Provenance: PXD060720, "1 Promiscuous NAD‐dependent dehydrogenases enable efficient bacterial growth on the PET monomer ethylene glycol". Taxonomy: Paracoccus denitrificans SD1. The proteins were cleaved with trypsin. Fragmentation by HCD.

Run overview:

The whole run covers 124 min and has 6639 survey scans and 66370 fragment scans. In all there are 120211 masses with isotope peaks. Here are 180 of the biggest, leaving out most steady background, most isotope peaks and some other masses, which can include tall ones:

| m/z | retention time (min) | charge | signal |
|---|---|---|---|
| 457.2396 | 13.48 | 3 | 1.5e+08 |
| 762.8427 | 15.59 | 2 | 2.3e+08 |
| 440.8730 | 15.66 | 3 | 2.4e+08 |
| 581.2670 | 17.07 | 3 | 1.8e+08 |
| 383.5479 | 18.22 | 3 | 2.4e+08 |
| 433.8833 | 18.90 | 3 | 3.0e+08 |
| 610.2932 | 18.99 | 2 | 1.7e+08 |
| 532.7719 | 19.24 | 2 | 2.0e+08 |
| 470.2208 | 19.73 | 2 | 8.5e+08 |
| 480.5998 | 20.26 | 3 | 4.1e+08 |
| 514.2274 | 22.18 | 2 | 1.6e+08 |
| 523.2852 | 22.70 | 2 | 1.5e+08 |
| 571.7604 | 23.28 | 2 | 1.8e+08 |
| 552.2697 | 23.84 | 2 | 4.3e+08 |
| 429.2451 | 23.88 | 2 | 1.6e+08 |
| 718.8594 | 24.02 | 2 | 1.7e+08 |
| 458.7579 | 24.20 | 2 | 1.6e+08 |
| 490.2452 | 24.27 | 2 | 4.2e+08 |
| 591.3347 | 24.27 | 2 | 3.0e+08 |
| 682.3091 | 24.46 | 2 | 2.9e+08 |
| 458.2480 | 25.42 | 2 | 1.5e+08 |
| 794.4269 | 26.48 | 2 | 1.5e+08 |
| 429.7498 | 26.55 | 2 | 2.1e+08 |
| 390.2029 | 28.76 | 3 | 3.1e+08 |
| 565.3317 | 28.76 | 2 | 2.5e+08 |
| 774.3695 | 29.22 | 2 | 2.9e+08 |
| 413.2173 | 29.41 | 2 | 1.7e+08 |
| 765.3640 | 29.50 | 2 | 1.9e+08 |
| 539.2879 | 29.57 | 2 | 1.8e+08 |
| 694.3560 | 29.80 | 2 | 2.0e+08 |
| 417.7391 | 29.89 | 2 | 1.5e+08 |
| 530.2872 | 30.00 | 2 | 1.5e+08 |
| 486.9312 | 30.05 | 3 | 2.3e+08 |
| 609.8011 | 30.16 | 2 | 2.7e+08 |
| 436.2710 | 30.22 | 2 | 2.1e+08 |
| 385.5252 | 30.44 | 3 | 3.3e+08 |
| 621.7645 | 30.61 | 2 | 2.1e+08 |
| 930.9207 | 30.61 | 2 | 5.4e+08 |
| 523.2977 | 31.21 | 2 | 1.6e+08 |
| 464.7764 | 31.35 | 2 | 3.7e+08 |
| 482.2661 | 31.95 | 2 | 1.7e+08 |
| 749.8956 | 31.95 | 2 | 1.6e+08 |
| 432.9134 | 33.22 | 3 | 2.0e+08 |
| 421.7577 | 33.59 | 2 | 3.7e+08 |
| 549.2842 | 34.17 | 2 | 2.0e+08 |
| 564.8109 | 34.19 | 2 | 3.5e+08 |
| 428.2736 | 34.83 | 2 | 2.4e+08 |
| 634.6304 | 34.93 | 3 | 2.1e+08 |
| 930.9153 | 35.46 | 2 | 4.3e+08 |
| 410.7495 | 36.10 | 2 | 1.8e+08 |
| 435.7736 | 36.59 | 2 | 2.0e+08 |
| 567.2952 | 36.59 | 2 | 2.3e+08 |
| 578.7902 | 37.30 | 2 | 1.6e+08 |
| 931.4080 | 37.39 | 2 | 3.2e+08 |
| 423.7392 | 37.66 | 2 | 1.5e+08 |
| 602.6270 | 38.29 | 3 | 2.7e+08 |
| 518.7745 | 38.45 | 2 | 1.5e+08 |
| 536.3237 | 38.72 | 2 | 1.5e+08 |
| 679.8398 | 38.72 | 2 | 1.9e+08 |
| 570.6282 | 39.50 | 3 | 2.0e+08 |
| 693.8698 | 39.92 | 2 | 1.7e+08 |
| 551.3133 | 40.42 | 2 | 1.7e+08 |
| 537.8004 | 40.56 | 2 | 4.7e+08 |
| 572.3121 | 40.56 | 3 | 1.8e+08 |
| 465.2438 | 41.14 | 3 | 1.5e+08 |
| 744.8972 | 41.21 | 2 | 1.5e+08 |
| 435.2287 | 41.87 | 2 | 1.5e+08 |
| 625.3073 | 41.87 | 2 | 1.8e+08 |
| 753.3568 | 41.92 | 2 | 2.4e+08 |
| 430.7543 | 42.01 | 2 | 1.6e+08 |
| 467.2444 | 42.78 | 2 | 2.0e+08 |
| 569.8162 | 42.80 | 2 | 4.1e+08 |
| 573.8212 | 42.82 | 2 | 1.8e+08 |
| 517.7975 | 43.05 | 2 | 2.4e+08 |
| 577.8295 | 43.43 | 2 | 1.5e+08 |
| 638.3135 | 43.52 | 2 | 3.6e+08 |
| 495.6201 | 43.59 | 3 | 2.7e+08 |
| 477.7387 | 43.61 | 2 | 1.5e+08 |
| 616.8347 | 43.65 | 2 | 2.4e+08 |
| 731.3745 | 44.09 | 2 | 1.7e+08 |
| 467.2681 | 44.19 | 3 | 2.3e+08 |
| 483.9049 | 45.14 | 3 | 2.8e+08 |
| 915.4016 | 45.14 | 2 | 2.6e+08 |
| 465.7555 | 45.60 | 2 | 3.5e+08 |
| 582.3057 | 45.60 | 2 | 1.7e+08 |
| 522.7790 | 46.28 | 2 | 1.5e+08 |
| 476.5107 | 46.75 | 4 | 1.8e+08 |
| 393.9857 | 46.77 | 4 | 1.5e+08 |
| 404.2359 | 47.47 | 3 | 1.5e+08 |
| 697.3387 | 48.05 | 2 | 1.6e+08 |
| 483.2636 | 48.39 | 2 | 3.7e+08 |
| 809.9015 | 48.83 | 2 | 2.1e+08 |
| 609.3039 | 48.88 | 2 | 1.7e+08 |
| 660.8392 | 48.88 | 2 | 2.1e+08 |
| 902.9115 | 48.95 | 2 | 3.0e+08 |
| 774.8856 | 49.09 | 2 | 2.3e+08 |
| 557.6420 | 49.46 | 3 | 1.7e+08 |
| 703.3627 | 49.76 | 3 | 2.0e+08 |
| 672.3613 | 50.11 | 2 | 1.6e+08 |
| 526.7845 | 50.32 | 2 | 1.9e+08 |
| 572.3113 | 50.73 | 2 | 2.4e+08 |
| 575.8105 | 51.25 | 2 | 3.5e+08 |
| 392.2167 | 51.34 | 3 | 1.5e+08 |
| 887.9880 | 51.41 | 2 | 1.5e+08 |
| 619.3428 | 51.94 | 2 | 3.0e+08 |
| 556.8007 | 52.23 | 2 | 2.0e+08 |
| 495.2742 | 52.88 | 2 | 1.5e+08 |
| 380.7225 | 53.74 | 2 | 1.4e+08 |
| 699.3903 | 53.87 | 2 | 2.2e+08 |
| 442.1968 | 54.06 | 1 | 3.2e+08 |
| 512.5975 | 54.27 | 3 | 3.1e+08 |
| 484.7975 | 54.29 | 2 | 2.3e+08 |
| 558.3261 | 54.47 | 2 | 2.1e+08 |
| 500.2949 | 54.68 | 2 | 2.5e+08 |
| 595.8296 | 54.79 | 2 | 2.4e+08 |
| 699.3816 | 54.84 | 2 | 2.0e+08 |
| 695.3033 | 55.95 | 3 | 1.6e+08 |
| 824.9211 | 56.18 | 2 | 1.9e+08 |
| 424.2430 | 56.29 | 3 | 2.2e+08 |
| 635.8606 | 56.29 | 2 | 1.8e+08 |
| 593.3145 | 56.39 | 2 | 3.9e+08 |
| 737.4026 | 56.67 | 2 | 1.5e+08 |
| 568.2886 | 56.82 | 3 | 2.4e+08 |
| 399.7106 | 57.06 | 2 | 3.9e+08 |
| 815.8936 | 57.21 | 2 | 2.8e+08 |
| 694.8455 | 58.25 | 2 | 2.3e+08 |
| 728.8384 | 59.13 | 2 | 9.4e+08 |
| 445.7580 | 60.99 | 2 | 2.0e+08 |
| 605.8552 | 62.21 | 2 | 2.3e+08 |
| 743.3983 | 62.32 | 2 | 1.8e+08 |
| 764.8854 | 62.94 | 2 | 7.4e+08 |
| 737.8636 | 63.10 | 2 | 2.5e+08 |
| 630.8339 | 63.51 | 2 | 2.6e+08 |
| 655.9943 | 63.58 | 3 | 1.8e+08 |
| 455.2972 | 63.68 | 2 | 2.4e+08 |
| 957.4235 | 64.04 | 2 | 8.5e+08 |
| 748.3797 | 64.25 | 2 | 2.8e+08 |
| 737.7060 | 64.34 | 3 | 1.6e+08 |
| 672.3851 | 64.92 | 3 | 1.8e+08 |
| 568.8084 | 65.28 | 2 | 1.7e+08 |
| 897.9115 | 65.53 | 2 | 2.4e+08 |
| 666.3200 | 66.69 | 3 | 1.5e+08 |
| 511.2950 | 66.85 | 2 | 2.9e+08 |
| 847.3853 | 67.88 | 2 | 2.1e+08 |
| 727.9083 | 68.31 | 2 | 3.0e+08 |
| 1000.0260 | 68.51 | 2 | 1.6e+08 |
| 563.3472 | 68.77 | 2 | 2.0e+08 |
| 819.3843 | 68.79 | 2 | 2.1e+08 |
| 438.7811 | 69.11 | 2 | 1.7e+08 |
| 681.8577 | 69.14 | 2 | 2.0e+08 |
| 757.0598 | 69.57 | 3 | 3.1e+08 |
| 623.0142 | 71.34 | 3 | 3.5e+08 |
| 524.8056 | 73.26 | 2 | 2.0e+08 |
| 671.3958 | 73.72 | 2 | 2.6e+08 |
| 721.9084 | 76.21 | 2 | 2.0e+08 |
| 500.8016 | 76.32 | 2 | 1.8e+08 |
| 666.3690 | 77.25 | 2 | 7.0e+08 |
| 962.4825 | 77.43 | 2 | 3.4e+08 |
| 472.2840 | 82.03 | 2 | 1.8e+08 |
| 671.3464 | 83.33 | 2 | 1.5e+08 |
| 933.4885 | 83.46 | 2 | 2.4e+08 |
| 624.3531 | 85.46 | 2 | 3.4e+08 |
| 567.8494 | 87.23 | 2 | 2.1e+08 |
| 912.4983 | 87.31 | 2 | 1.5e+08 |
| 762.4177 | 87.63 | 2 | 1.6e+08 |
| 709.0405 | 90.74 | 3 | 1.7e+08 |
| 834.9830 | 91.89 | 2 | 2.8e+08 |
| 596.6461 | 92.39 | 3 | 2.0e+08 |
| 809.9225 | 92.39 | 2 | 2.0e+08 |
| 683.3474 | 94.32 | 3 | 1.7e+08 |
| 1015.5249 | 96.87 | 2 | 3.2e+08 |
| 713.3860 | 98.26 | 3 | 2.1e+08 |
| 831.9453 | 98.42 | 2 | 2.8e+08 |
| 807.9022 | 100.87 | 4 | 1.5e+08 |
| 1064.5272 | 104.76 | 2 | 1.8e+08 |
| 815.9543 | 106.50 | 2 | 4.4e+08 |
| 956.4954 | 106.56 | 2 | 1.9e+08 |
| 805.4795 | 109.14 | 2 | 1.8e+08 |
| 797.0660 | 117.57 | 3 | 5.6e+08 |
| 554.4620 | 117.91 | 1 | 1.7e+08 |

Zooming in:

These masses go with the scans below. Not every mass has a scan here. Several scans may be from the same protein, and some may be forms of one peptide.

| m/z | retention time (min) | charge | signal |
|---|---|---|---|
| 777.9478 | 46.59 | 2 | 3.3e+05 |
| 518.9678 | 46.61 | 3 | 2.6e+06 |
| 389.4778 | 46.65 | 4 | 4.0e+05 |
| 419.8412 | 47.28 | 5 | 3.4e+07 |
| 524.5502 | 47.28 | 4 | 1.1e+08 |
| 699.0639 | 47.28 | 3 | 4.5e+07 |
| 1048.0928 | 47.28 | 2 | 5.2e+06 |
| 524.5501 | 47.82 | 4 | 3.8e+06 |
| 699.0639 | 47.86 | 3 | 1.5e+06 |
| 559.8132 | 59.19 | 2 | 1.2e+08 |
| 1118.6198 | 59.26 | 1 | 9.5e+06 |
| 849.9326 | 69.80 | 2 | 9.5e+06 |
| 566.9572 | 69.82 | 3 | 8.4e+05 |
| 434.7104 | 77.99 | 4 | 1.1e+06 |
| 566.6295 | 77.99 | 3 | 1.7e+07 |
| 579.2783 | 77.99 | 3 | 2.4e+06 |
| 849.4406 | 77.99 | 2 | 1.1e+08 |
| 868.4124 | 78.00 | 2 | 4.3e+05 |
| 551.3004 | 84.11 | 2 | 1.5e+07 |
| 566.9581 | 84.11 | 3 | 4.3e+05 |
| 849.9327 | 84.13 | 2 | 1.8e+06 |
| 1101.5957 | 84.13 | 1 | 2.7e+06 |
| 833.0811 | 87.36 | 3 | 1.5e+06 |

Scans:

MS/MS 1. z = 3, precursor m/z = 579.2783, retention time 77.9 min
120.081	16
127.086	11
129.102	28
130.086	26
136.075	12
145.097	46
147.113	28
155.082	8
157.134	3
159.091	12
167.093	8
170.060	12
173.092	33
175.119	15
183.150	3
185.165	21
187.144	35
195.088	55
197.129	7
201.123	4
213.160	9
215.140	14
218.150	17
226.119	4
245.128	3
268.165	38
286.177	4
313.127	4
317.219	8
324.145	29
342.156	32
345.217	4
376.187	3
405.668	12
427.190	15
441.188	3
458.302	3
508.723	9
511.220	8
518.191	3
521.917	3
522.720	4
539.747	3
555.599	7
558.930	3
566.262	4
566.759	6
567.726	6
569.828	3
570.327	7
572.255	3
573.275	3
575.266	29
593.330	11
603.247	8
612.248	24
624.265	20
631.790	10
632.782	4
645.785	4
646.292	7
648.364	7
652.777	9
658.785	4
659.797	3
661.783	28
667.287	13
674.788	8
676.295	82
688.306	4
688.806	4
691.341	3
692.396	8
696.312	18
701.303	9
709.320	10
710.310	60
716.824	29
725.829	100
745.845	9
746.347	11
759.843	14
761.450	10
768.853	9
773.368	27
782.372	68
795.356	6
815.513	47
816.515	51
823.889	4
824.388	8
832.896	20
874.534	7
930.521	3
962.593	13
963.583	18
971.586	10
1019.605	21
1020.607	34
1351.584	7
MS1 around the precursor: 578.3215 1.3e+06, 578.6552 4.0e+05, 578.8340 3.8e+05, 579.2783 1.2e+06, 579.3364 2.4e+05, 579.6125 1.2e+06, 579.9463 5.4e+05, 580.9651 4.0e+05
Matched peaks: -
Suggested sequence: no peptide assigned

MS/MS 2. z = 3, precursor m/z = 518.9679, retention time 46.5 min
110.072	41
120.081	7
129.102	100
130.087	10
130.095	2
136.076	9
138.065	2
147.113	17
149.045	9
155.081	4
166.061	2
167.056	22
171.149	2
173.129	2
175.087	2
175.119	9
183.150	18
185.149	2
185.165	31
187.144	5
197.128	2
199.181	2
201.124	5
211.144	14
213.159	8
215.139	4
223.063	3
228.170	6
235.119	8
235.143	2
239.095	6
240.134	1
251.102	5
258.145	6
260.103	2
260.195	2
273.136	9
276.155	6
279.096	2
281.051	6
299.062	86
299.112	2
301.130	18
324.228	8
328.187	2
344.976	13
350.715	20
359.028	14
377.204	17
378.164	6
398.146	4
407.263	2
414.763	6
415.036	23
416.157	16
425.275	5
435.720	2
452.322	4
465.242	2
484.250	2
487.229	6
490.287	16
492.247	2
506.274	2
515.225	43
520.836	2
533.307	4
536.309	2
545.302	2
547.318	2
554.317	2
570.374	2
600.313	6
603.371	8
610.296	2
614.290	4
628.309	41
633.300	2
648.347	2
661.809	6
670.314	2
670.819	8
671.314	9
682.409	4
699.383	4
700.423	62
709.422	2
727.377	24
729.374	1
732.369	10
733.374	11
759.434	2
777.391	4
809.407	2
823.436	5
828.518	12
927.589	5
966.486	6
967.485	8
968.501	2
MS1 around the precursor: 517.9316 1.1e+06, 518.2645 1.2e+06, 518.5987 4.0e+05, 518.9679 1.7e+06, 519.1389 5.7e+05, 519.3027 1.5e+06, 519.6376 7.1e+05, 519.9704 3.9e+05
Matched peaks: 147.113 (y1), 276.155 (y2), 377.204 (y3), 490.287 (y4), 603.371 (y5), 700.423 (y6), 350.715 (y6++), 828.518 (y7), 414.763 (y7++), 927.589 (y8), 520.836 (y9++), 570.374 (y10++), 709.422 (y12++), 301.130 (b2), 416.157 (b3), 515.225 (b4), 628.309 (b5), 727.377 (b6), 533.307 (b9++), 129.102 (y1-H2O), 130.087 (y1-NH3), 258.145 (y2-H2O), 682.409 (y6-H2O), 398.146 (b3-H2O), 610.296 (b5-H2O), 273.136 (a2), 487.229 (a4), 600.313 (a5), 699.383 (a6), 183.150 (internal PI-CO), 185.165 (internal VI-CO), 187.144 (internal IT-CO), 197.128 (internal IT-H2O), 211.144 (internal PI), 213.159 (internal VI), 215.139 (internal IT), 228.170 (internal VK), 251.102 (internal YD-CO), 279.096 (internal YD), 324.228 (internal PII), 328.187 (internal DVI), 378.164 (internal YDV), 425.275 (internal PIIT), 452.322 (internal KPII), 554.317 (internal PIITE), 110.072 (immonium H), 136.076 (immonium Y)
Suggested sequence: HYDVIVKPIITEK 99%
From: Large ribosomal subunit protein uL23 (rplW, A1B029)

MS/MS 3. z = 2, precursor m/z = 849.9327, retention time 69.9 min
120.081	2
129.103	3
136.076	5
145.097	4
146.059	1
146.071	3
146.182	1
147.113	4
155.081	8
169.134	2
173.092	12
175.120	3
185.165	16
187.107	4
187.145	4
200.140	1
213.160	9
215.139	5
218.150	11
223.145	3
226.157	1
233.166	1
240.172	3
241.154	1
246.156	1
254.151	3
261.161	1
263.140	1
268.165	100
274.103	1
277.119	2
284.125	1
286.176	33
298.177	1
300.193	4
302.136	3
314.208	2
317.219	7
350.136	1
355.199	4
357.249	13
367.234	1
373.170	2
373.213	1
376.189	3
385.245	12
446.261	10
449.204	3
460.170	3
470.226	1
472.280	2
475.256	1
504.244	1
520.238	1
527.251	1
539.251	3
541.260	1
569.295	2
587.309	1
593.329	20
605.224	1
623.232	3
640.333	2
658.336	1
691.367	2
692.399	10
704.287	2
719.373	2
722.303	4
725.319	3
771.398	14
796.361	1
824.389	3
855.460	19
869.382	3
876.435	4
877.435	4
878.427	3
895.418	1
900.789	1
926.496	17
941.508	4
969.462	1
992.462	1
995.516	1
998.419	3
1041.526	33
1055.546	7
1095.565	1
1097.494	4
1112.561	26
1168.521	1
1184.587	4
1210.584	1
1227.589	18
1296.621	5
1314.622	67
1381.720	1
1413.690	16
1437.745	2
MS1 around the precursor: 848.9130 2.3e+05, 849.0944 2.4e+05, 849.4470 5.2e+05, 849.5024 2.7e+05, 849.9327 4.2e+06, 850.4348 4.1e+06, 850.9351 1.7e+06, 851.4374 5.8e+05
Matched peaks: 147.113 (y1), 218.150 (y2), 317.219 (y3), 446.261 (y4), 593.329 (y5), 692.399 (y6), 855.460 (y7), 926.496 (y8), 1041.526 (y9), 1112.561 (y10), 1227.589 (y11), 1314.622 (y12), 1413.690 (y13), 173.092 (b2), 286.176 (b3), 385.245 (b4), 472.280 (b5), 587.309 (b6), 658.336 (b7), 129.103 (y1-H2O), 200.140 (y2-H2O), 300.193 (y3-NH3), 1296.621 (y12-H2O), 155.081 (b2-H2O), 268.165 (b3-H2O), 367.234 (b4-H2O), 569.295 (b6-H2O), 640.333 (b7-H2O), 145.097 (a2), 357.249 (a4), 185.165 (internal LV-CO), 187.107 (internal VS), 187.145 (internal TL-CO), 213.160 (internal LV), 215.139 (internal TL), 263.140 (internal YV), 274.103 (internal SDA), 277.119 (internal FE), 284.125 (internal VSD-H2O), 302.136 (internal VSD), 314.208 (internal TLV), 350.136 (internal N[Deamidated]AY), 373.170 (internal VSDA), 376.189 (internal VFE), 449.204 (internal N[Deamidated]AYV), 475.256 (internal VFEV), 539.251 (internal YVFE), 120.081 (immonium F), 136.076 (immonium Y)
Suggested sequence: ATLVSDAN[Deamidated]AYVFEVAK 99%
From: Large ribosomal subunit protein uL23 (rplW, A1B029)

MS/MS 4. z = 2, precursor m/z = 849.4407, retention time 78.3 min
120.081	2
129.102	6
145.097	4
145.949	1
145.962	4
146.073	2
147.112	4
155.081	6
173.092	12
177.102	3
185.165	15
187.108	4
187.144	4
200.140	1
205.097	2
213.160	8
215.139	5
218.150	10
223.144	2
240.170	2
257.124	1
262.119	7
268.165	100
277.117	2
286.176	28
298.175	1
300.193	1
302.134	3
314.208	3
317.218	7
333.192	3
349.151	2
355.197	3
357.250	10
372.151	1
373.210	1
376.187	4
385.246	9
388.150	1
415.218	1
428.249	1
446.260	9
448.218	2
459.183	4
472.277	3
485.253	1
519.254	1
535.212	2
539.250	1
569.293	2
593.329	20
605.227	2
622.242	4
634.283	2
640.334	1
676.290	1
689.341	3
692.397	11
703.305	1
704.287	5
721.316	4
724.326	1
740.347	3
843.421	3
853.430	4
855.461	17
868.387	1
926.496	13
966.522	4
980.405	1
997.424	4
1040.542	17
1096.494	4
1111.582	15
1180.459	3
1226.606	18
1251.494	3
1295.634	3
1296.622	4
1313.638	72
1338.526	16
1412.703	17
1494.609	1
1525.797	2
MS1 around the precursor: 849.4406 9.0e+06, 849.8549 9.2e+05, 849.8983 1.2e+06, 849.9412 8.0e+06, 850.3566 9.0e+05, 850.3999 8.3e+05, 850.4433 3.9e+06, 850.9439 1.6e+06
Compared with scan 3, the neutral mass is about 0.98 Da lighter. The peaks in common include scan 3's y1, y2, y3, y4, y5, y6, y7 and y8. Moved by the same mass: that scan's y9 to 1040.542, y10 to 1111.582, y11 to 1226.606, y12 to 1313.638, y13 to 1412.703.
Matched peaks: 147.112 (y1), 218.150 (y2), 317.218 (y3), 446.260 (y4), 593.329 (y5), 692.397 (y6), 855.461 (y7), 926.496 (y8), 1040.542 (y9), 1111.582 (y10), 1226.606 (y11), 1313.638 (y12), 1412.703 (y13), 1525.797 (y14), 173.092 (b2), 286.176 (b3), 385.246 (b4), 472.277 (b5), 843.421 (b9), 129.102 (y1-H2O), 200.140 (y2-H2O), 300.193 (y3-NH3), 428.249 (y4-H2O), 1295.634 (y12-H2O), 1296.622 (y12-NH3), 155.081 (b2-H2O), 268.165 (b3-H2O), 569.293 (b6-H2O), 640.334 (b7-H2O), 145.097 (a2), 357.250 (a4), 185.165 (internal LV-CO), 187.108 (internal VS), 187.144 (internal TL-CO), 213.160 (internal LV), 215.139 (internal TL), 257.124 (internal ANA), 277.117 (internal FE), 302.134 (internal VSD), 314.208 (internal TLV), 349.151 (internal NAY), 372.151 (internal DANA), 376.187 (internal VFE), 415.218 (internal LVSD), 448.218 (internal NAYV), 539.250 (internal YVFE), 120.081 (immonium F)
Suggested sequence: ATLVSDANAYVFEVAK 99%
From: Large ribosomal subunit protein uL23 (rplW, A1B029)

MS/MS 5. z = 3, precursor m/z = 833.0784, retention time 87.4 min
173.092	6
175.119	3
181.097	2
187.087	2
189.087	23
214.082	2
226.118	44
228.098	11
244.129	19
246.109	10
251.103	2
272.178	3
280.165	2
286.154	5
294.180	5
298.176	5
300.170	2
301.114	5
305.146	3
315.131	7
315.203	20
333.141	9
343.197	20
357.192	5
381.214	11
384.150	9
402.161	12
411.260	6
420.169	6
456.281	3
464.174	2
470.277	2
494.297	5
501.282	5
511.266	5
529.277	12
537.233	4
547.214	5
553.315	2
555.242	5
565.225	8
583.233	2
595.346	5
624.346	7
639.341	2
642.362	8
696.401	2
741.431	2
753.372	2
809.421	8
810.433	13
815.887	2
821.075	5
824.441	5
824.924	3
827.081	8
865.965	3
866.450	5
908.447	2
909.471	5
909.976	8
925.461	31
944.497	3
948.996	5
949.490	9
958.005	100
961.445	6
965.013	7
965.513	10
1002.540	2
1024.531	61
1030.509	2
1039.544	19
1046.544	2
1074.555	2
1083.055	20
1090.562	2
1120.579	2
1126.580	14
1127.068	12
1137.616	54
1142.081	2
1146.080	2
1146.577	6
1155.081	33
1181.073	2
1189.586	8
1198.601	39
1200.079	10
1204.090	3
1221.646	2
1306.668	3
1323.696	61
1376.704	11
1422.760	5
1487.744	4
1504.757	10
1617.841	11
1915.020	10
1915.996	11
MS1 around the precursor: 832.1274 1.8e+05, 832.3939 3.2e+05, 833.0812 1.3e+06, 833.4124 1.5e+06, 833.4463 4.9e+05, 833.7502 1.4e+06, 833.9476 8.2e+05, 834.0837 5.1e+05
Matched peaks: -
Suggested sequence: unknown
Several fragments fit a peptide of similar m/z: ATAVWLVDNTTLSFK, charge 2, m/z 833.45; its peaks: 173.092 (b2), 244.129 (b3), 294.180 (y2), 343.197 (b4), 381.214 (y3), 494.297 (y4), 529.277 (b5), 595.346 (y5), 642.362 (b6), 741.431 (b7), 810.433 (y7), 925.461 (y8), 1024.531 (y9), 1137.616 (y10), 1323.696 (y11), 1422.760 (y12)

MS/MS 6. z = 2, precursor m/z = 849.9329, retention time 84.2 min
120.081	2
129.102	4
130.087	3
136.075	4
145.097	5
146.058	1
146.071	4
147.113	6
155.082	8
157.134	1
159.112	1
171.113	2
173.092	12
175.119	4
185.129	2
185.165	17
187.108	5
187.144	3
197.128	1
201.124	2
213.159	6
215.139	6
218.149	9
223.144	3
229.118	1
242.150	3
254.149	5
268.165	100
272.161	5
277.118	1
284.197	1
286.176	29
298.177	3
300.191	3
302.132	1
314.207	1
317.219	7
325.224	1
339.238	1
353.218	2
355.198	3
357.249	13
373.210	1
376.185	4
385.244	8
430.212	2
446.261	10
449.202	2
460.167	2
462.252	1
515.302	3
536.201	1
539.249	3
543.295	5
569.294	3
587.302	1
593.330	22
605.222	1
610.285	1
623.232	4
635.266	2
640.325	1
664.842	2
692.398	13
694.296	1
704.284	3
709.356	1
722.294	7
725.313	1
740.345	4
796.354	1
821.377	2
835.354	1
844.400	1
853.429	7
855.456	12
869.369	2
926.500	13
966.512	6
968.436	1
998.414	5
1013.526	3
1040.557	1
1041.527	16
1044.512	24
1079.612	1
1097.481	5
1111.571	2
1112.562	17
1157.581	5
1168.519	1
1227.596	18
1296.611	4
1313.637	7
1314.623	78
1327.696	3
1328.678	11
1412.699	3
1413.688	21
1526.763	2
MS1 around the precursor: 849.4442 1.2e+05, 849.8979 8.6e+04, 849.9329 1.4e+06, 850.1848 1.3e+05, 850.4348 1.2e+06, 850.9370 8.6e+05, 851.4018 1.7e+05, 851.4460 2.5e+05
Same precursor as scan 3, but 14 min later. Recurring here: scan 3's y6, y7, y8, y9, y10, y11, y12 and y13.
Matched peaks: 147.113 (y1), 218.149 (y2), 317.219 (y3), 446.261 (y4), 593.330 (y5), 692.398 (y6), 855.456 (y7), 926.500 (y8), 1041.527 (y9), 1112.562 (y10), 1227.596 (y11), 1314.623 (y12), 1413.688 (y13), 1526.763 (y14), 173.092 (b2), 286.176 (b3), 385.244 (b4), 587.302 (b6), 844.400 (b9), 129.102 (y1-H2O), 130.087 (y1-NH3), 201.124 (y2-NH3), 300.191 (y3-NH3), 1296.611 (y12-H2O), 155.082 (b2-H2O), 268.165 (b3-H2O), 569.294 (b6-H2O), 640.325 (b7-H2O), 145.097 (a2), 357.249 (a4), 159.112 (internal VS-CO), 171.113 (internal VA), 185.165 (internal LV-CO), 187.108 (internal VS), 187.144 (internal TL-CO), 197.128 (internal TL-H2O), 213.159 (internal LV), 215.139 (internal TL), 229.118 (internal EV), 277.118 (internal FE), 302.132 (internal VSD), 314.207 (internal TLV), 376.185 (internal VFE), 449.202 (internal N[Deamidated]AYV), 539.249 (internal YVFE), 120.081 (immonium F), 136.075 (immonium Y)
Suggested sequence: ATLVSDAN[Deamidated]AYVFEVAK 99%
From: Large ribosomal subunit protein uL23 (rplW, A1B029)

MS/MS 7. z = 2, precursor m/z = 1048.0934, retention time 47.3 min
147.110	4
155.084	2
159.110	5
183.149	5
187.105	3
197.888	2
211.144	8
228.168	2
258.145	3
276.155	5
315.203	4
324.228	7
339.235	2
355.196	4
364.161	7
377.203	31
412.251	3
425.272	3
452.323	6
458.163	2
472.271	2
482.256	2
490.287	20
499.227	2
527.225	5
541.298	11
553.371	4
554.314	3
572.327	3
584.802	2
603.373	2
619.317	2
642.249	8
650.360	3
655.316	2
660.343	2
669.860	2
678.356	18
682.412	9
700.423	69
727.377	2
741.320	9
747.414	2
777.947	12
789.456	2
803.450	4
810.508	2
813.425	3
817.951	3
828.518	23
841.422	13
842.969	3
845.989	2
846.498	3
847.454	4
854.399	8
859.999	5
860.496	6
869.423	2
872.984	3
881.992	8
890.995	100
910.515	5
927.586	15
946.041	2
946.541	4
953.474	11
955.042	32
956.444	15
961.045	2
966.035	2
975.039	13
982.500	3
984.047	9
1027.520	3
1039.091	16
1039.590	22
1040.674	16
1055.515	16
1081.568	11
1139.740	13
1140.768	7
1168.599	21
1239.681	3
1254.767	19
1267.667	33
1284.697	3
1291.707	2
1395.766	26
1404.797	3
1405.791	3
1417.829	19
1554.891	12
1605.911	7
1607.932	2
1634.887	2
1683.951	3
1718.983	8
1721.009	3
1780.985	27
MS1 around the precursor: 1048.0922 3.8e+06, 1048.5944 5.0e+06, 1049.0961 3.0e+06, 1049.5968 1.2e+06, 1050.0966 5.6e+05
Relative to scan 2, this peptide measures about 540.29 Da heavier. Shared peaks include scan 2's y1, y2, y3, y4, y5, y6, y7 and y8. Shifted by that mass: that scan's b2 to 841.422 (b7 here), b3 to 956.444 (b8 here), b4 to 1055.515 (b9 here), b5 to 1168.599 (b10 here), b6 to 1267.667 (b11 here).
Matched peaks: 147.110 (y1), 276.155 (y2), 377.203 (y3), 490.287 (y4), 603.373 (y5), 700.423 (y6), 828.518 (y7), 927.586 (y8), 1040.674 (y9), 1139.740 (y10), 1254.767 (y11), 1417.829 (y12), 1554.891 (y13), 777.947 (y13++), 1780.985 (y15), 890.995 (y15++), 955.042 (y16++), 187.105 (b2), 315.203 (b3), 412.251 (b4), 541.298 (b5), 678.356 (b6), 841.422 (b7), 956.444 (b8), 1055.515 (b9), 1168.599 (b10), 584.802 (b10++), 1267.667 (b11), 1395.766 (b12), 1605.911 (b14), 803.450 (b14++), 1718.983 (b15), 859.999 (b15++), 910.515 (b16++), 975.039 (b17++), 258.145 (y2-H2O), 472.271 (y4-H2O), 682.412 (y6-H2O), 810.508 (y7-H2O), 881.992 (y15-H2O++), 946.041 (y16-H2O++), 660.343 (b6-H2O), 966.035 (b17-H2O++), 159.110 (a2), 650.360 (a6), 813.425 (a7), 1027.520 (a9), 1039.091 (parent-H2O++), 183.149 (internal PI-CO), 211.144 (internal PI), 324.228 (internal PII), 355.196 (internal KPE), 364.161 (internal PEH), 425.272 (internal PIIT), 452.323 (internal KPII), 527.225 (internal PEHY), 554.314 (internal PIITE), 642.249 (internal PEHYD), 741.320 (internal PEHYDV), 860.496 (b15++ iso1), 946.541 (y16-H2O++ iso1), 1039.590 (parent-H2O++ iso1)
Suggested sequence: SVKPEHYDVIVKPIITEK 99%
From: Large ribosomal subunit protein uL23 (rplW, A1B029)

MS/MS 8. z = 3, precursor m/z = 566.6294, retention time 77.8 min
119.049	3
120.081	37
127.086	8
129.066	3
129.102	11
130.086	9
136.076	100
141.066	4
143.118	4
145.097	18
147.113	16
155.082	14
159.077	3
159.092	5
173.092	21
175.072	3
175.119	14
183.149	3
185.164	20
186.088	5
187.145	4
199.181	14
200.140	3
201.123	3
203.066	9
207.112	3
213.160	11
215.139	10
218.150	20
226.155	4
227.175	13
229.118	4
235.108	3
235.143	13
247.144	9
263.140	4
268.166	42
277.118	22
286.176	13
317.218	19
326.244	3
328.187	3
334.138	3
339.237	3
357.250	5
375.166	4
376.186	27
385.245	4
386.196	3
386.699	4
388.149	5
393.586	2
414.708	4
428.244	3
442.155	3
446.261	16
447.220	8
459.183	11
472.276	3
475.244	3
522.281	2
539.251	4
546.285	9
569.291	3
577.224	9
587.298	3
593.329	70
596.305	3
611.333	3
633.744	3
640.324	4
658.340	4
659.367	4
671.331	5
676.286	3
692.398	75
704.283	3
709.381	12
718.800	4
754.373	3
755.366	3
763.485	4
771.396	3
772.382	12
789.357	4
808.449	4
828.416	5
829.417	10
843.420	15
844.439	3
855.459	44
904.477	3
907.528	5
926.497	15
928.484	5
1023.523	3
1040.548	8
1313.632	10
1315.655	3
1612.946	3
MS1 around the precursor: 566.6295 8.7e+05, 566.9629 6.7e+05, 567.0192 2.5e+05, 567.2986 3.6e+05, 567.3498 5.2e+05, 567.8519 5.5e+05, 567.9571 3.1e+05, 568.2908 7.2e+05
Same neutral mass as scan 4, at another charge and at about the same time. The peaks in common include that scan's y3, y4, y5, y6, y7, y8, y9 and y12.
Matched peaks: 147.113 (y1), 218.150 (y2), 317.218 (y3), 446.261 (y4), 593.329 (y5), 692.398 (y6), 855.459 (y7), 926.497 (y8), 1040.548 (y9), 1313.632 (y12), 173.092 (b2), 286.176 (b3), 385.245 (b4), 472.276 (b5), 587.298 (b6), 658.340 (b7), 772.382 (b8), 843.420 (b9), 129.102 (y1-H2O), 130.086 (y1-NH3), 200.140 (y2-H2O), 201.123 (y2-NH3), 1023.523 (y9-NH3), 155.082 (b2-H2O), 268.166 (b3-H2O), 569.291 (b6-H2O), 640.324 (b7-H2O), 754.373 (b8-H2O), 145.097 (a2), 357.250 (a4), 175.072 (internal SD-CO), 185.164 (internal LV-CO), 186.088 (internal AN), 187.145 (internal TL-CO), 203.066 (internal SD), 207.112 (internal AY-CO), 213.160 (internal LV), 215.139 (internal TL), 229.118 (internal EV), 235.108 (internal AY), 235.143 (internal YV-CO), 247.144 (internal VF), 263.140 (internal YV), 277.118 (internal FE), 376.186 (internal VFE), 388.149 (internal SDAN), 447.220 (internal FEVA), 539.251 (internal YVFE), 120.081 (immonium F), 136.076 (immonium Y)
Suggested sequence: ATLVSDANAYVFEVAK 99%
From: Large ribosomal subunit protein uL23 (rplW, A1B029)

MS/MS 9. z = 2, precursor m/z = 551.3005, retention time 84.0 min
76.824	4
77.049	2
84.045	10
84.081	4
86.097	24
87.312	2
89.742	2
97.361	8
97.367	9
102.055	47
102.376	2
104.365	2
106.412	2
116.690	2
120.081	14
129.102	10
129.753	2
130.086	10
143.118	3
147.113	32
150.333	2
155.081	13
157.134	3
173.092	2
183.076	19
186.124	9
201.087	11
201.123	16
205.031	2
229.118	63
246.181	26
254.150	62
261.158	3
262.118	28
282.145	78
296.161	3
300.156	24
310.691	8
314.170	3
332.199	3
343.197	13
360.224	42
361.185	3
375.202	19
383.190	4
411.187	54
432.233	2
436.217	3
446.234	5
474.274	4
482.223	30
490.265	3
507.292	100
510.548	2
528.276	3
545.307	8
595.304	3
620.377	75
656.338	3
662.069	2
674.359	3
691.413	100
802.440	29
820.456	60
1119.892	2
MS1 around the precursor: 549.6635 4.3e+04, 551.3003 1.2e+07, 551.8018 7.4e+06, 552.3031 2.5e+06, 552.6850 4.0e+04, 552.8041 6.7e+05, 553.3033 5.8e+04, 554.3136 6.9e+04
Matched peaks: 147.113 (y1), 246.181 (y2), 360.224 (y3), 507.292 (y4), 620.377 (y5), 310.691 (y5++), 691.413 (y6), 820.456 (y7), 183.076 (b2), 282.145 (b3), 411.187 (b4), 482.223 (b5), 595.304 (b6), 129.102 (y1-H2O), 130.086 (y1-NH3), 343.197 (y3-NH3), 490.265 (y4-NH3), 802.440 (y7-H2O), 84.045 (a1), 155.081 (a2), 254.150 (a3), 383.190 (a4), 173.092 (internal EA-CO), 201.087 (internal EA), 201.123 (internal VE-CO), 229.118 (internal VE), 261.158 (internal LF), 262.118 (internal FN), 296.161 (internal EAL-H2O), 300.156 (internal AVE), 314.170 (internal EAL), 332.199 (internal ALF), 361.185 (internal FNV), 375.202 (internal LFN), 84.081 (immonium K-NH3), 86.097 (immonium L/I), 102.055 (immonium E), 120.081 (immonium F)
Suggested sequence: [Gln->pyro-Glu]-QAVEALFNVK 99%
From: Large ribosomal subunit protein uL23 (rplW, A1B029)

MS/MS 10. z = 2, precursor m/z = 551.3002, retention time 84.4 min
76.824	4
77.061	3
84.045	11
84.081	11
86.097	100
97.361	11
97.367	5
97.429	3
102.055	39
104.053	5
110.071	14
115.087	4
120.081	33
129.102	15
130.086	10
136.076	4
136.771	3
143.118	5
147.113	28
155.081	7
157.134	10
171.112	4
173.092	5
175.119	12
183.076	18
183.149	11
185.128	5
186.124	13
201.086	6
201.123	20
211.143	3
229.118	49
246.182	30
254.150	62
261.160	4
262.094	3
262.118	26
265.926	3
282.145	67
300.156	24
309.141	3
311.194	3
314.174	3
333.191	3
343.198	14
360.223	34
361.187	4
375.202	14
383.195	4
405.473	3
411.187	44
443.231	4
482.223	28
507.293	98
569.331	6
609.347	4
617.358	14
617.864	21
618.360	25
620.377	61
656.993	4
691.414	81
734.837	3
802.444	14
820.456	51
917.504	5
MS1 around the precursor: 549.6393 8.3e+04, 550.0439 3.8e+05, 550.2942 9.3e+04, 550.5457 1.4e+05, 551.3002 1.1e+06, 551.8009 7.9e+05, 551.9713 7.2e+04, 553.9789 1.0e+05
The same precursor as scan 9 and at about the same time. Shared peaks include scan 9's b5, y1, y2, y3, y4, y5, y6 and y7.
Matched peaks: 147.113 (y1), 246.182 (y2), 360.223 (y3), 507.293 (y4), 620.377 (y5), 691.414 (y6), 820.456 (y7), 183.076 (b2), 282.145 (b3), 411.187 (b4), 482.223 (b5), 129.102 (y1-H2O), 130.086 (y1-NH3), 343.198 (y3-NH3), 802.444 (y7-H2O), 84.045 (a1), 155.081 (a2), 254.150 (a3), 383.195 (a4), 143.118 (internal AV-CO), 157.134 (internal AL-CO), 171.112 (internal AV), 173.092 (internal EA-CO), 185.128 (internal AL), 201.086 (internal EA), 201.123 (internal VE-CO), 229.118 (internal VE), 261.160 (internal LF), 262.118 (internal FN), 300.156 (internal AVE), 314.174 (internal EAL), 361.187 (internal FNV), 375.202 (internal LFN), 84.081 (immonium K-NH3), 86.097 (immonium L/I), 102.055 (immonium E), 120.081 (immonium F)
Suggested sequence: [Gln->pyro-Glu]-QAVEALFNVK 99%
From: Large ribosomal subunit protein uL23 (rplW, A1B029)

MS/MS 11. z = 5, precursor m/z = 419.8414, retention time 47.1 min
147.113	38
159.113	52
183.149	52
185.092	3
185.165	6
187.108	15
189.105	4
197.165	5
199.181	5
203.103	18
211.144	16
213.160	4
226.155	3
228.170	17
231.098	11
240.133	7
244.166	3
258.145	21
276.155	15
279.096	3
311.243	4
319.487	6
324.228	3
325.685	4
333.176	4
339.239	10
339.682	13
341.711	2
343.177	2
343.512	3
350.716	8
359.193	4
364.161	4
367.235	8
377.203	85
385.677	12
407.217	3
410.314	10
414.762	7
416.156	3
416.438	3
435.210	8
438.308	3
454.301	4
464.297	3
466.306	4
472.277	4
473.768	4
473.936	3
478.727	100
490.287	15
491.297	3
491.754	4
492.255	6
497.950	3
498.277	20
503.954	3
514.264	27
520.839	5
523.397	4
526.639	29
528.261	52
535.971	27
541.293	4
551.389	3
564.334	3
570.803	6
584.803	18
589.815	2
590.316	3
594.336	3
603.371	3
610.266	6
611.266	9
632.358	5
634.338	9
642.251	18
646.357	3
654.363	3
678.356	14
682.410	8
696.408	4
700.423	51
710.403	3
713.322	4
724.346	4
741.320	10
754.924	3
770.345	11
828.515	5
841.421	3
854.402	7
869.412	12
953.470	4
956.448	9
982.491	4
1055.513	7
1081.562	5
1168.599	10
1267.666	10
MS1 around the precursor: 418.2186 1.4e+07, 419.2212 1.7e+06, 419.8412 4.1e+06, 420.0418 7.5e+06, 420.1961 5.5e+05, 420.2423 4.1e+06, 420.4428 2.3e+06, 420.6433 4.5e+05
Same neutral mass as scan 7, at another charge and at about the same time. Recurring here: scan 7's b11, y1, y2, y3, y4, y5, y6 and y7.
Matched peaks: 147.113 (y1), 276.155 (y2), 377.203 (y3), 189.105 (y3++), 490.287 (y4), 603.371 (y5), 700.423 (y6), 350.716 (y6++), 828.515 (y7), 414.762 (y7++), 464.297 (y8++), 520.839 (y9++), 594.336 (y15+++), 187.108 (b2), 541.293 (b5), 678.356 (b6), 339.682 (b6++), 841.421 (b7), 956.448 (b8), 478.727 (b8++), 319.487 (b8+++), 1055.513 (b9), 528.261 (b9++), 1168.599 (b10), 584.803 (b10++), 1267.666 (b11), 634.338 (b11++), 498.277 (b13+++), 535.971 (b14+++), 258.145 (y2-H2O), 359.193 (y3-H2O), 472.277 (y4-H2O), 682.410 (y6-H2O), 341.711 (y6-H2O++), 159.113 (a2), 416.438 (parent-NH3^5), 183.149 (internal PI-CO), 185.165 (internal VI-CO), 203.103 (internal TE-CO), 211.144 (internal PI), 213.160 (internal VI), 226.155 (internal KP), 228.170 (internal VK), 231.098 (internal TE), 279.096 (internal YD), 324.228 (internal PII), 339.239 (internal KPI), 364.161 (internal PEH), 416.156 (internal HYD), 438.308 (internal IVKP), 492.255 (internal KPEH), 642.251 (internal PEHYD), 741.320 (internal PEHYDV)
Suggested sequence: SVKPEHYDVIVKPIITEK 99%
From: Large ribosomal subunit protein uL23 (rplW, A1B029)

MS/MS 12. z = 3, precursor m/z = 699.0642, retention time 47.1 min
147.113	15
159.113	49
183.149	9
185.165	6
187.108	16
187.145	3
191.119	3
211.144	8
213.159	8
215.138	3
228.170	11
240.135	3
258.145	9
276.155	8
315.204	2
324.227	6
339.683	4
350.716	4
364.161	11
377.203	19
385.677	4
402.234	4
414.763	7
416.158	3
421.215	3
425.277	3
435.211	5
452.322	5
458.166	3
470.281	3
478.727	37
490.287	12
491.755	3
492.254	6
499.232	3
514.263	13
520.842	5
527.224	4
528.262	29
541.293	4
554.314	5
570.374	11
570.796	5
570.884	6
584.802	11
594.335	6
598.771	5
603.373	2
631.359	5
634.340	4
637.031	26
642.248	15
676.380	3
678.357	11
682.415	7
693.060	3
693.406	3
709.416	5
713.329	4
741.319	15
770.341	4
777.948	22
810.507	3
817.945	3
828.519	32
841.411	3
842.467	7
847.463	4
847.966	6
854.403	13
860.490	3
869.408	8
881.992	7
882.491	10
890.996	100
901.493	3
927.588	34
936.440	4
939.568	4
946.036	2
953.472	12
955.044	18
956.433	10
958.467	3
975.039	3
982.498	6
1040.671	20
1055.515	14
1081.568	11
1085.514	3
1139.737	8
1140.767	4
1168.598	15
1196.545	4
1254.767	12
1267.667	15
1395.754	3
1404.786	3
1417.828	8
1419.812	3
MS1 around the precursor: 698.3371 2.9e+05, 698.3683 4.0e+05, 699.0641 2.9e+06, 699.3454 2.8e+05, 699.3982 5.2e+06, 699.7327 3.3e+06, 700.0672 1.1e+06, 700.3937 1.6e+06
Same neutral mass as scan 11, in a different charge state and at about the same time. Recurring here: scan 11's y3, y4, y5, y6++, y7, y7++, y9++ and y15+++.
Matched peaks: 147.113 (y1), 276.155 (y2), 377.203 (y3), 490.287 (y4), 603.373 (y5), 350.716 (y6++), 828.519 (y7), 414.763 (y7++), 927.588 (y8), 1040.671 (y9), 520.842 (y9++), 1139.737 (y10), 570.374 (y10++), 1254.767 (y11), 1417.828 (y12), 709.416 (y12++), 777.948 (y13++), 842.467 (y14++), 890.996 (y15++), 594.335 (y15+++), 955.044 (y16++), 637.031 (y16+++), 187.108 (b2), 315.204 (b3), 541.293 (b5), 678.357 (b6), 339.683 (b6++), 421.215 (b7++), 478.727 (b8++), 1055.515 (b9), 528.262 (b9++), 1168.598 (b10), 584.802 (b10++), 1267.667 (b11), 634.340 (b11++), 1395.754 (b12), 975.039 (b17++), 258.145 (y2-H2O), 682.415 (y6-H2O), 810.507 (y7-H2O), 881.992 (y15-H2O++), 882.491 (y15-NH3++), 946.036 (y16-H2O++), 159.113 (a2), 693.060 (parent-H2O+++), 183.149 (internal PI-CO), 185.165 (internal VI-CO), 187.145 (internal IT-CO), 211.144 (internal PI), 213.159 (internal VI), 215.138 (internal IT), 228.170 (internal VK), 324.227 (internal PII), 364.161 (internal PEH), 416.158 (internal HYD), 425.277 (internal PIIT), 452.322 (internal KPII), 492.254 (internal KPEH), 527.224 (internal PEHY), 554.314 (internal PIITE), 642.248 (internal PEHYD), 741.319 (internal PEHYDV)
Suggested sequence: SVKPEHYDVIVKPIITEK 99%
From: Large ribosomal subunit protein uL23 (rplW, A1B029)

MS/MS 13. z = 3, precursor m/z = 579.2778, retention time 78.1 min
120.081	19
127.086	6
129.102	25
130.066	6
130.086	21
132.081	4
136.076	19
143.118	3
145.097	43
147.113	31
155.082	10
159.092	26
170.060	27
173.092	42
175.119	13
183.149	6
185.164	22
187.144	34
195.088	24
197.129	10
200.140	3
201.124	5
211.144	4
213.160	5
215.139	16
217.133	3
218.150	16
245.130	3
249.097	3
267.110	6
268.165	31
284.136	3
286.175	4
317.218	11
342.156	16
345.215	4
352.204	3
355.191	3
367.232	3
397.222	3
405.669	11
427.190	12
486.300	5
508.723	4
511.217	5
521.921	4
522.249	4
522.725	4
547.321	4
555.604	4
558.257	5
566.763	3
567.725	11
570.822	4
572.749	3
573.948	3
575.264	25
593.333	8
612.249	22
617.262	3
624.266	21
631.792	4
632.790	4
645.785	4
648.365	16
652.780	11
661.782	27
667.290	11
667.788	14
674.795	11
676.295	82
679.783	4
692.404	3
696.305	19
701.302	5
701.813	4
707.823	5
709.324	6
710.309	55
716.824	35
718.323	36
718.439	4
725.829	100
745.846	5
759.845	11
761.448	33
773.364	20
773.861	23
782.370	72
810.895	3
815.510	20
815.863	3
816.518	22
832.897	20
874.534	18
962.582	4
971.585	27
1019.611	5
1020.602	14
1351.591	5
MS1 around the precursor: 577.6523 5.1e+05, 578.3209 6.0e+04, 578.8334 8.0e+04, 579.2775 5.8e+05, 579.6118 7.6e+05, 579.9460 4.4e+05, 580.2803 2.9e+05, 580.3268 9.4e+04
Relative to scan 4, this peptide measures about 37.94 Da heavier. The peaks in common include scan 4's b2, b3, y1, y2, y3, y5 and y6. Moved by the same mass: scan 4's y12 to 1351.591.
Matched peaks: 147.113 (y1), 218.150 (y2), 317.218 (y3), 593.333 (y5), 692.404 (y6), 1351.591 (y12), 676.295 (y12++), 725.829 (y13++), 782.370 (y14++), 521.921 (y14+++), 832.897 (y15++), 173.092 (b2), 286.175 (b3), 129.102 (y1-H2O), 130.086 (y1-NH3), 200.140 (y2-H2O), 201.124 (y2-NH3), 624.266 (y11-NH3++), 667.290 (y12-H2O++), 667.788 (y12-NH3++), 716.824 (y13-H2O++), 773.364 (y14-H2O++), 773.861 (y14-NH3++), 155.082 (b2-H2O), 268.165 (b3-H2O), 367.232 (b4-H2O), 145.097 (a2), 185.164 (internal LV-CO), 187.144 (internal TL-CO), 197.129 (internal TL-H2O), 213.160 (internal LV), 215.139 (internal TL), 120.081 (immonium F), 136.076 (immonium Y)
Suggested sequence: ATLVSDANAYVFEVAK, carrying a calcium ion in place of two protons (+37.947 Da) at an undetermined site 90%
From: Large ribosomal subunit protein uL23 (rplW, A1B029)

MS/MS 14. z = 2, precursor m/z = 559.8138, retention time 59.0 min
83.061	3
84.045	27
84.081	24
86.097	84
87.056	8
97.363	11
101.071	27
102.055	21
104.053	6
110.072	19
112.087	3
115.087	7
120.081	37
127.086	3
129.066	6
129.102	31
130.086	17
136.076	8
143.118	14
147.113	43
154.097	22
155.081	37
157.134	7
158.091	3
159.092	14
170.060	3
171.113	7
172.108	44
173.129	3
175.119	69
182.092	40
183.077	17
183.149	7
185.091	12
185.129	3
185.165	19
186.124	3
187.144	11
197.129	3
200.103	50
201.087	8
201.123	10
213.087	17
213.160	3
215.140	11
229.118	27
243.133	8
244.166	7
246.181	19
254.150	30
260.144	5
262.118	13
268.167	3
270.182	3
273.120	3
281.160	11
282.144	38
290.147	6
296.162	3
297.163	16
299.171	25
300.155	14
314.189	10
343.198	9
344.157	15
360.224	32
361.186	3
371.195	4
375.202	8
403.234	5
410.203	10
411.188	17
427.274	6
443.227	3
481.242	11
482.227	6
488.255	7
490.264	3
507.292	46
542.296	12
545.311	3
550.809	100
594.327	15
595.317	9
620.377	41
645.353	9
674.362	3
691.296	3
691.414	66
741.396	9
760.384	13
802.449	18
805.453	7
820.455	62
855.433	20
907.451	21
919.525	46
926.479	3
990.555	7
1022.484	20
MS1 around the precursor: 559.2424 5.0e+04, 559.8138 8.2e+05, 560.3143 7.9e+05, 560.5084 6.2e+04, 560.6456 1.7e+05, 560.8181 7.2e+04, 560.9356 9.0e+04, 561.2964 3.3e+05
Relative to scan 9, this peptide measures about 17.03 Da heavier. The peaks in common include that scan's y1, y2, y3, y4, y5, y6 and y7. Shifted by that mass: that scan's b2 to 200.103, b3 to 299.171.
Matched peaks: 147.113 (y1), 246.181 (y2), 360.224 (y3), 507.292 (y4), 620.377 (y5), 691.414 (y6), 820.455 (y7), 919.525 (y8), 990.555 (y9), 200.103 (b2), 299.171 (b3), 129.102 (y1-H2O), 130.086 (y1-NH3), 343.198 (y3-NH3), 490.264 (y4-NH3), 802.449 (y7-H2O), 182.092 (b2-H2O), 183.077 (b2-NH3), 281.160 (b3-H2O), 282.144 (b3-NH3), 410.203 (b4-H2O), 411.188 (b4-NH3), 481.242 (b5-H2O), 482.227 (b5-NH3), 594.327 (b6-H2O), 741.396 (b7-H2O), 855.433 (b8-H2O), 101.071 (a1), 172.108 (a2), 550.809 (parent-H2O++), 143.118 (internal AV-CO), 157.134 (internal AL-CO), 171.113 (internal AV), 185.129 (internal AL), 201.087 (internal EA), 201.123 (internal VE-CO), 229.118 (internal VE), 262.118 (internal FN), 300.155 (internal AVE), 361.186 (internal FNV), 371.195 (internal AVEA), 375.202 (internal LFN), 84.045 (immonium E-H2O), 84.081 (immonium K-NH3), 86.097 (immonium L/I), 87.056 (immonium N), 102.055 (immonium E), 120.081 (immonium F)
Suggested sequence: QAVEALFNVK 99%
From: Large ribosomal subunit protein uL23 (rplW, A1B029)

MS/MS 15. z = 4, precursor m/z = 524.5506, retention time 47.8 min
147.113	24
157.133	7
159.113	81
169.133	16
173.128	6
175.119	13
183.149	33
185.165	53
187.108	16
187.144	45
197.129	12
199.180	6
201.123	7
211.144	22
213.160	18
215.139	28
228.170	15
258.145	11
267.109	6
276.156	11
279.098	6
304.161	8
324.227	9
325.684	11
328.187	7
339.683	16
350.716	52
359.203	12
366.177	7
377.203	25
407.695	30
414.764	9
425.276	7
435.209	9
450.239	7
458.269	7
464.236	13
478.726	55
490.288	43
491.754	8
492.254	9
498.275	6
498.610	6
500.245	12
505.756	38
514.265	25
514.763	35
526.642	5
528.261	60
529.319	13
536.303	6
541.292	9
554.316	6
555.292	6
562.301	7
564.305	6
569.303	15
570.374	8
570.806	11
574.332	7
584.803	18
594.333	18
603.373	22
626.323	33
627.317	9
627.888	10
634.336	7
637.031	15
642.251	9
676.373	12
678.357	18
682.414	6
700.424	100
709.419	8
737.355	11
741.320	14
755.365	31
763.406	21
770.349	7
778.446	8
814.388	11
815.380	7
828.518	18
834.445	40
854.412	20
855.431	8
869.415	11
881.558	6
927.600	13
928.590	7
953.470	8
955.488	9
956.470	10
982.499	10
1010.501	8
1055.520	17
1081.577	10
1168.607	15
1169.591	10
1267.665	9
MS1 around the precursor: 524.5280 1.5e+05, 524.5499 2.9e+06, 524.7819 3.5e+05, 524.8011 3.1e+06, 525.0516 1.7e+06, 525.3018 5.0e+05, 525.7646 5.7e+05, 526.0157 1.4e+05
Same neutral mass as scan 7, in a different charge state and at about the same time. The peaks in common include scan 7's b11, y1, y2, y3, y4, y5, y6 and y7.
Matched peaks: 147.113 (y1), 276.156 (y2), 377.203 (y3), 490.288 (y4), 603.373 (y5), 700.424 (y6), 350.716 (y6++), 828.518 (y7), 414.764 (y7++), 570.374 (y10++), 627.888 (y11++), 709.419 (y12++), 594.333 (y15+++), 637.031 (y16+++), 187.108 (b2), 541.292 (b5), 678.357 (b6), 339.683 (b6++), 478.726 (b8++), 1055.520 (b9), 528.261 (b9++), 1168.607 (b10), 584.803 (b10++), 1267.665 (b11), 634.336 (b11++), 498.275 (b13+++), 258.145 (y2-H2O), 682.414 (y6-H2O), 159.113 (a2), 183.149 (internal PI-CO), 185.165 (internal VI-CO), 187.144 (internal IT-CO), 197.129 (internal IT-H2O), 211.144 (internal PI), 213.160 (internal VI), 215.139 (internal IT), 228.170 (internal VK), 267.109 (internal EH), 279.098 (internal YD), 324.227 (internal PII), 328.187 (internal DVI), 425.276 (internal PIIT), 492.254 (internal KPEH), 554.316 (internal PIITE), 642.251 (internal PEHYD), 741.320 (internal PEHYDV), 498.610 (b13+++ iso1)
Suggested sequence: SVKPEHYDVIVKPIITEK 99%
From: Large ribosomal subunit protein uL23 (rplW, A1B029)

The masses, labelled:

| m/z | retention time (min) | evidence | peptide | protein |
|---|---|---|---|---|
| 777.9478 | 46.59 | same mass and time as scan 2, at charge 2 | HYDVIVKPIITEK | rplW |
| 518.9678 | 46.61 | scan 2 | HYDVIVKPIITEK | rplW |
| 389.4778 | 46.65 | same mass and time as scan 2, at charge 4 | HYDVIVKPIITEK | rplW |
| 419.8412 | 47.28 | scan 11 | SVKPEHYDVIVKPIITEK | rplW |
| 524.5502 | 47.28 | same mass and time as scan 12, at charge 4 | SVKPEHYDVIVKPIITEK | rplW |
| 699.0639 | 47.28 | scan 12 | SVKPEHYDVIVKPIITEK | rplW |
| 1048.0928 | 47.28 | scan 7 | SVKPEHYDVIVKPIITEK | rplW |
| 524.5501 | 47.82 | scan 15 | SVKPEHYDVIVKPIITEK | rplW |
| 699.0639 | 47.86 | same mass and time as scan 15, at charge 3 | SVKPEHYDVIVKPIITEK | rplW |
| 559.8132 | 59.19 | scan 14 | QAVEALFNVK | rplW |
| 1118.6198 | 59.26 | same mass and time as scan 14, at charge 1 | QAVEALFNVK | rplW |
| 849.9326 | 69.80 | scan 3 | ATLVSDAN[Deamidated]AYVFEVAK | rplW |
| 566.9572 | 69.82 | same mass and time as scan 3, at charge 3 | ATLVSDAN[Deamidated]AYVFEVAK | rplW |
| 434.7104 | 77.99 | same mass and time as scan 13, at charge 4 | ATLVSDANAYVFEVAK + a calcium ion in place of two protons (+37.947 Da) (site open) | rplW |
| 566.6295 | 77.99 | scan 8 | ATLVSDANAYVFEVAK | rplW |
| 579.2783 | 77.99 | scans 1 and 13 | ATLVSDANAYVFEVAK, carrying a calcium ion in place of two protons (+37.947 Da) at an undetermined site | rplW |
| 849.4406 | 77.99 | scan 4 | ATLVSDANAYVFEVAK | rplW |
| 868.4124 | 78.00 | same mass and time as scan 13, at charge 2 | ATLVSDANAYVFEVAK and a calcium ion in place of two protons (+37.947 Da), position not fixed by the fragments | rplW |
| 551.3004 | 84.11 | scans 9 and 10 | [Gln->pyro-Glu]-QAVEALFNVK | rplW |
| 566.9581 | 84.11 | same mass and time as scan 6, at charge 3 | ATLVSDAN[Deamidated]AYVFEVAK | rplW |
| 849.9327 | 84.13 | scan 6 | ATLVSDAN[Deamidated]AYVFEVAK | rplW |
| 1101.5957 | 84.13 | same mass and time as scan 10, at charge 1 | [Gln->pyro-Glu]-QAVEALFNVK | rplW |
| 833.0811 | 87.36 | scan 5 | unknown | - |

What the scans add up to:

- Scans 2, 3, 4, 6, 7, 8, 9, 10, 11, 12, 13, 14 and 15: 4 peptides of Large ribosomal subunit protein uL23 (rplW, A1B029). These scans cover residues 2-35 and 44-53 of its 98 residues.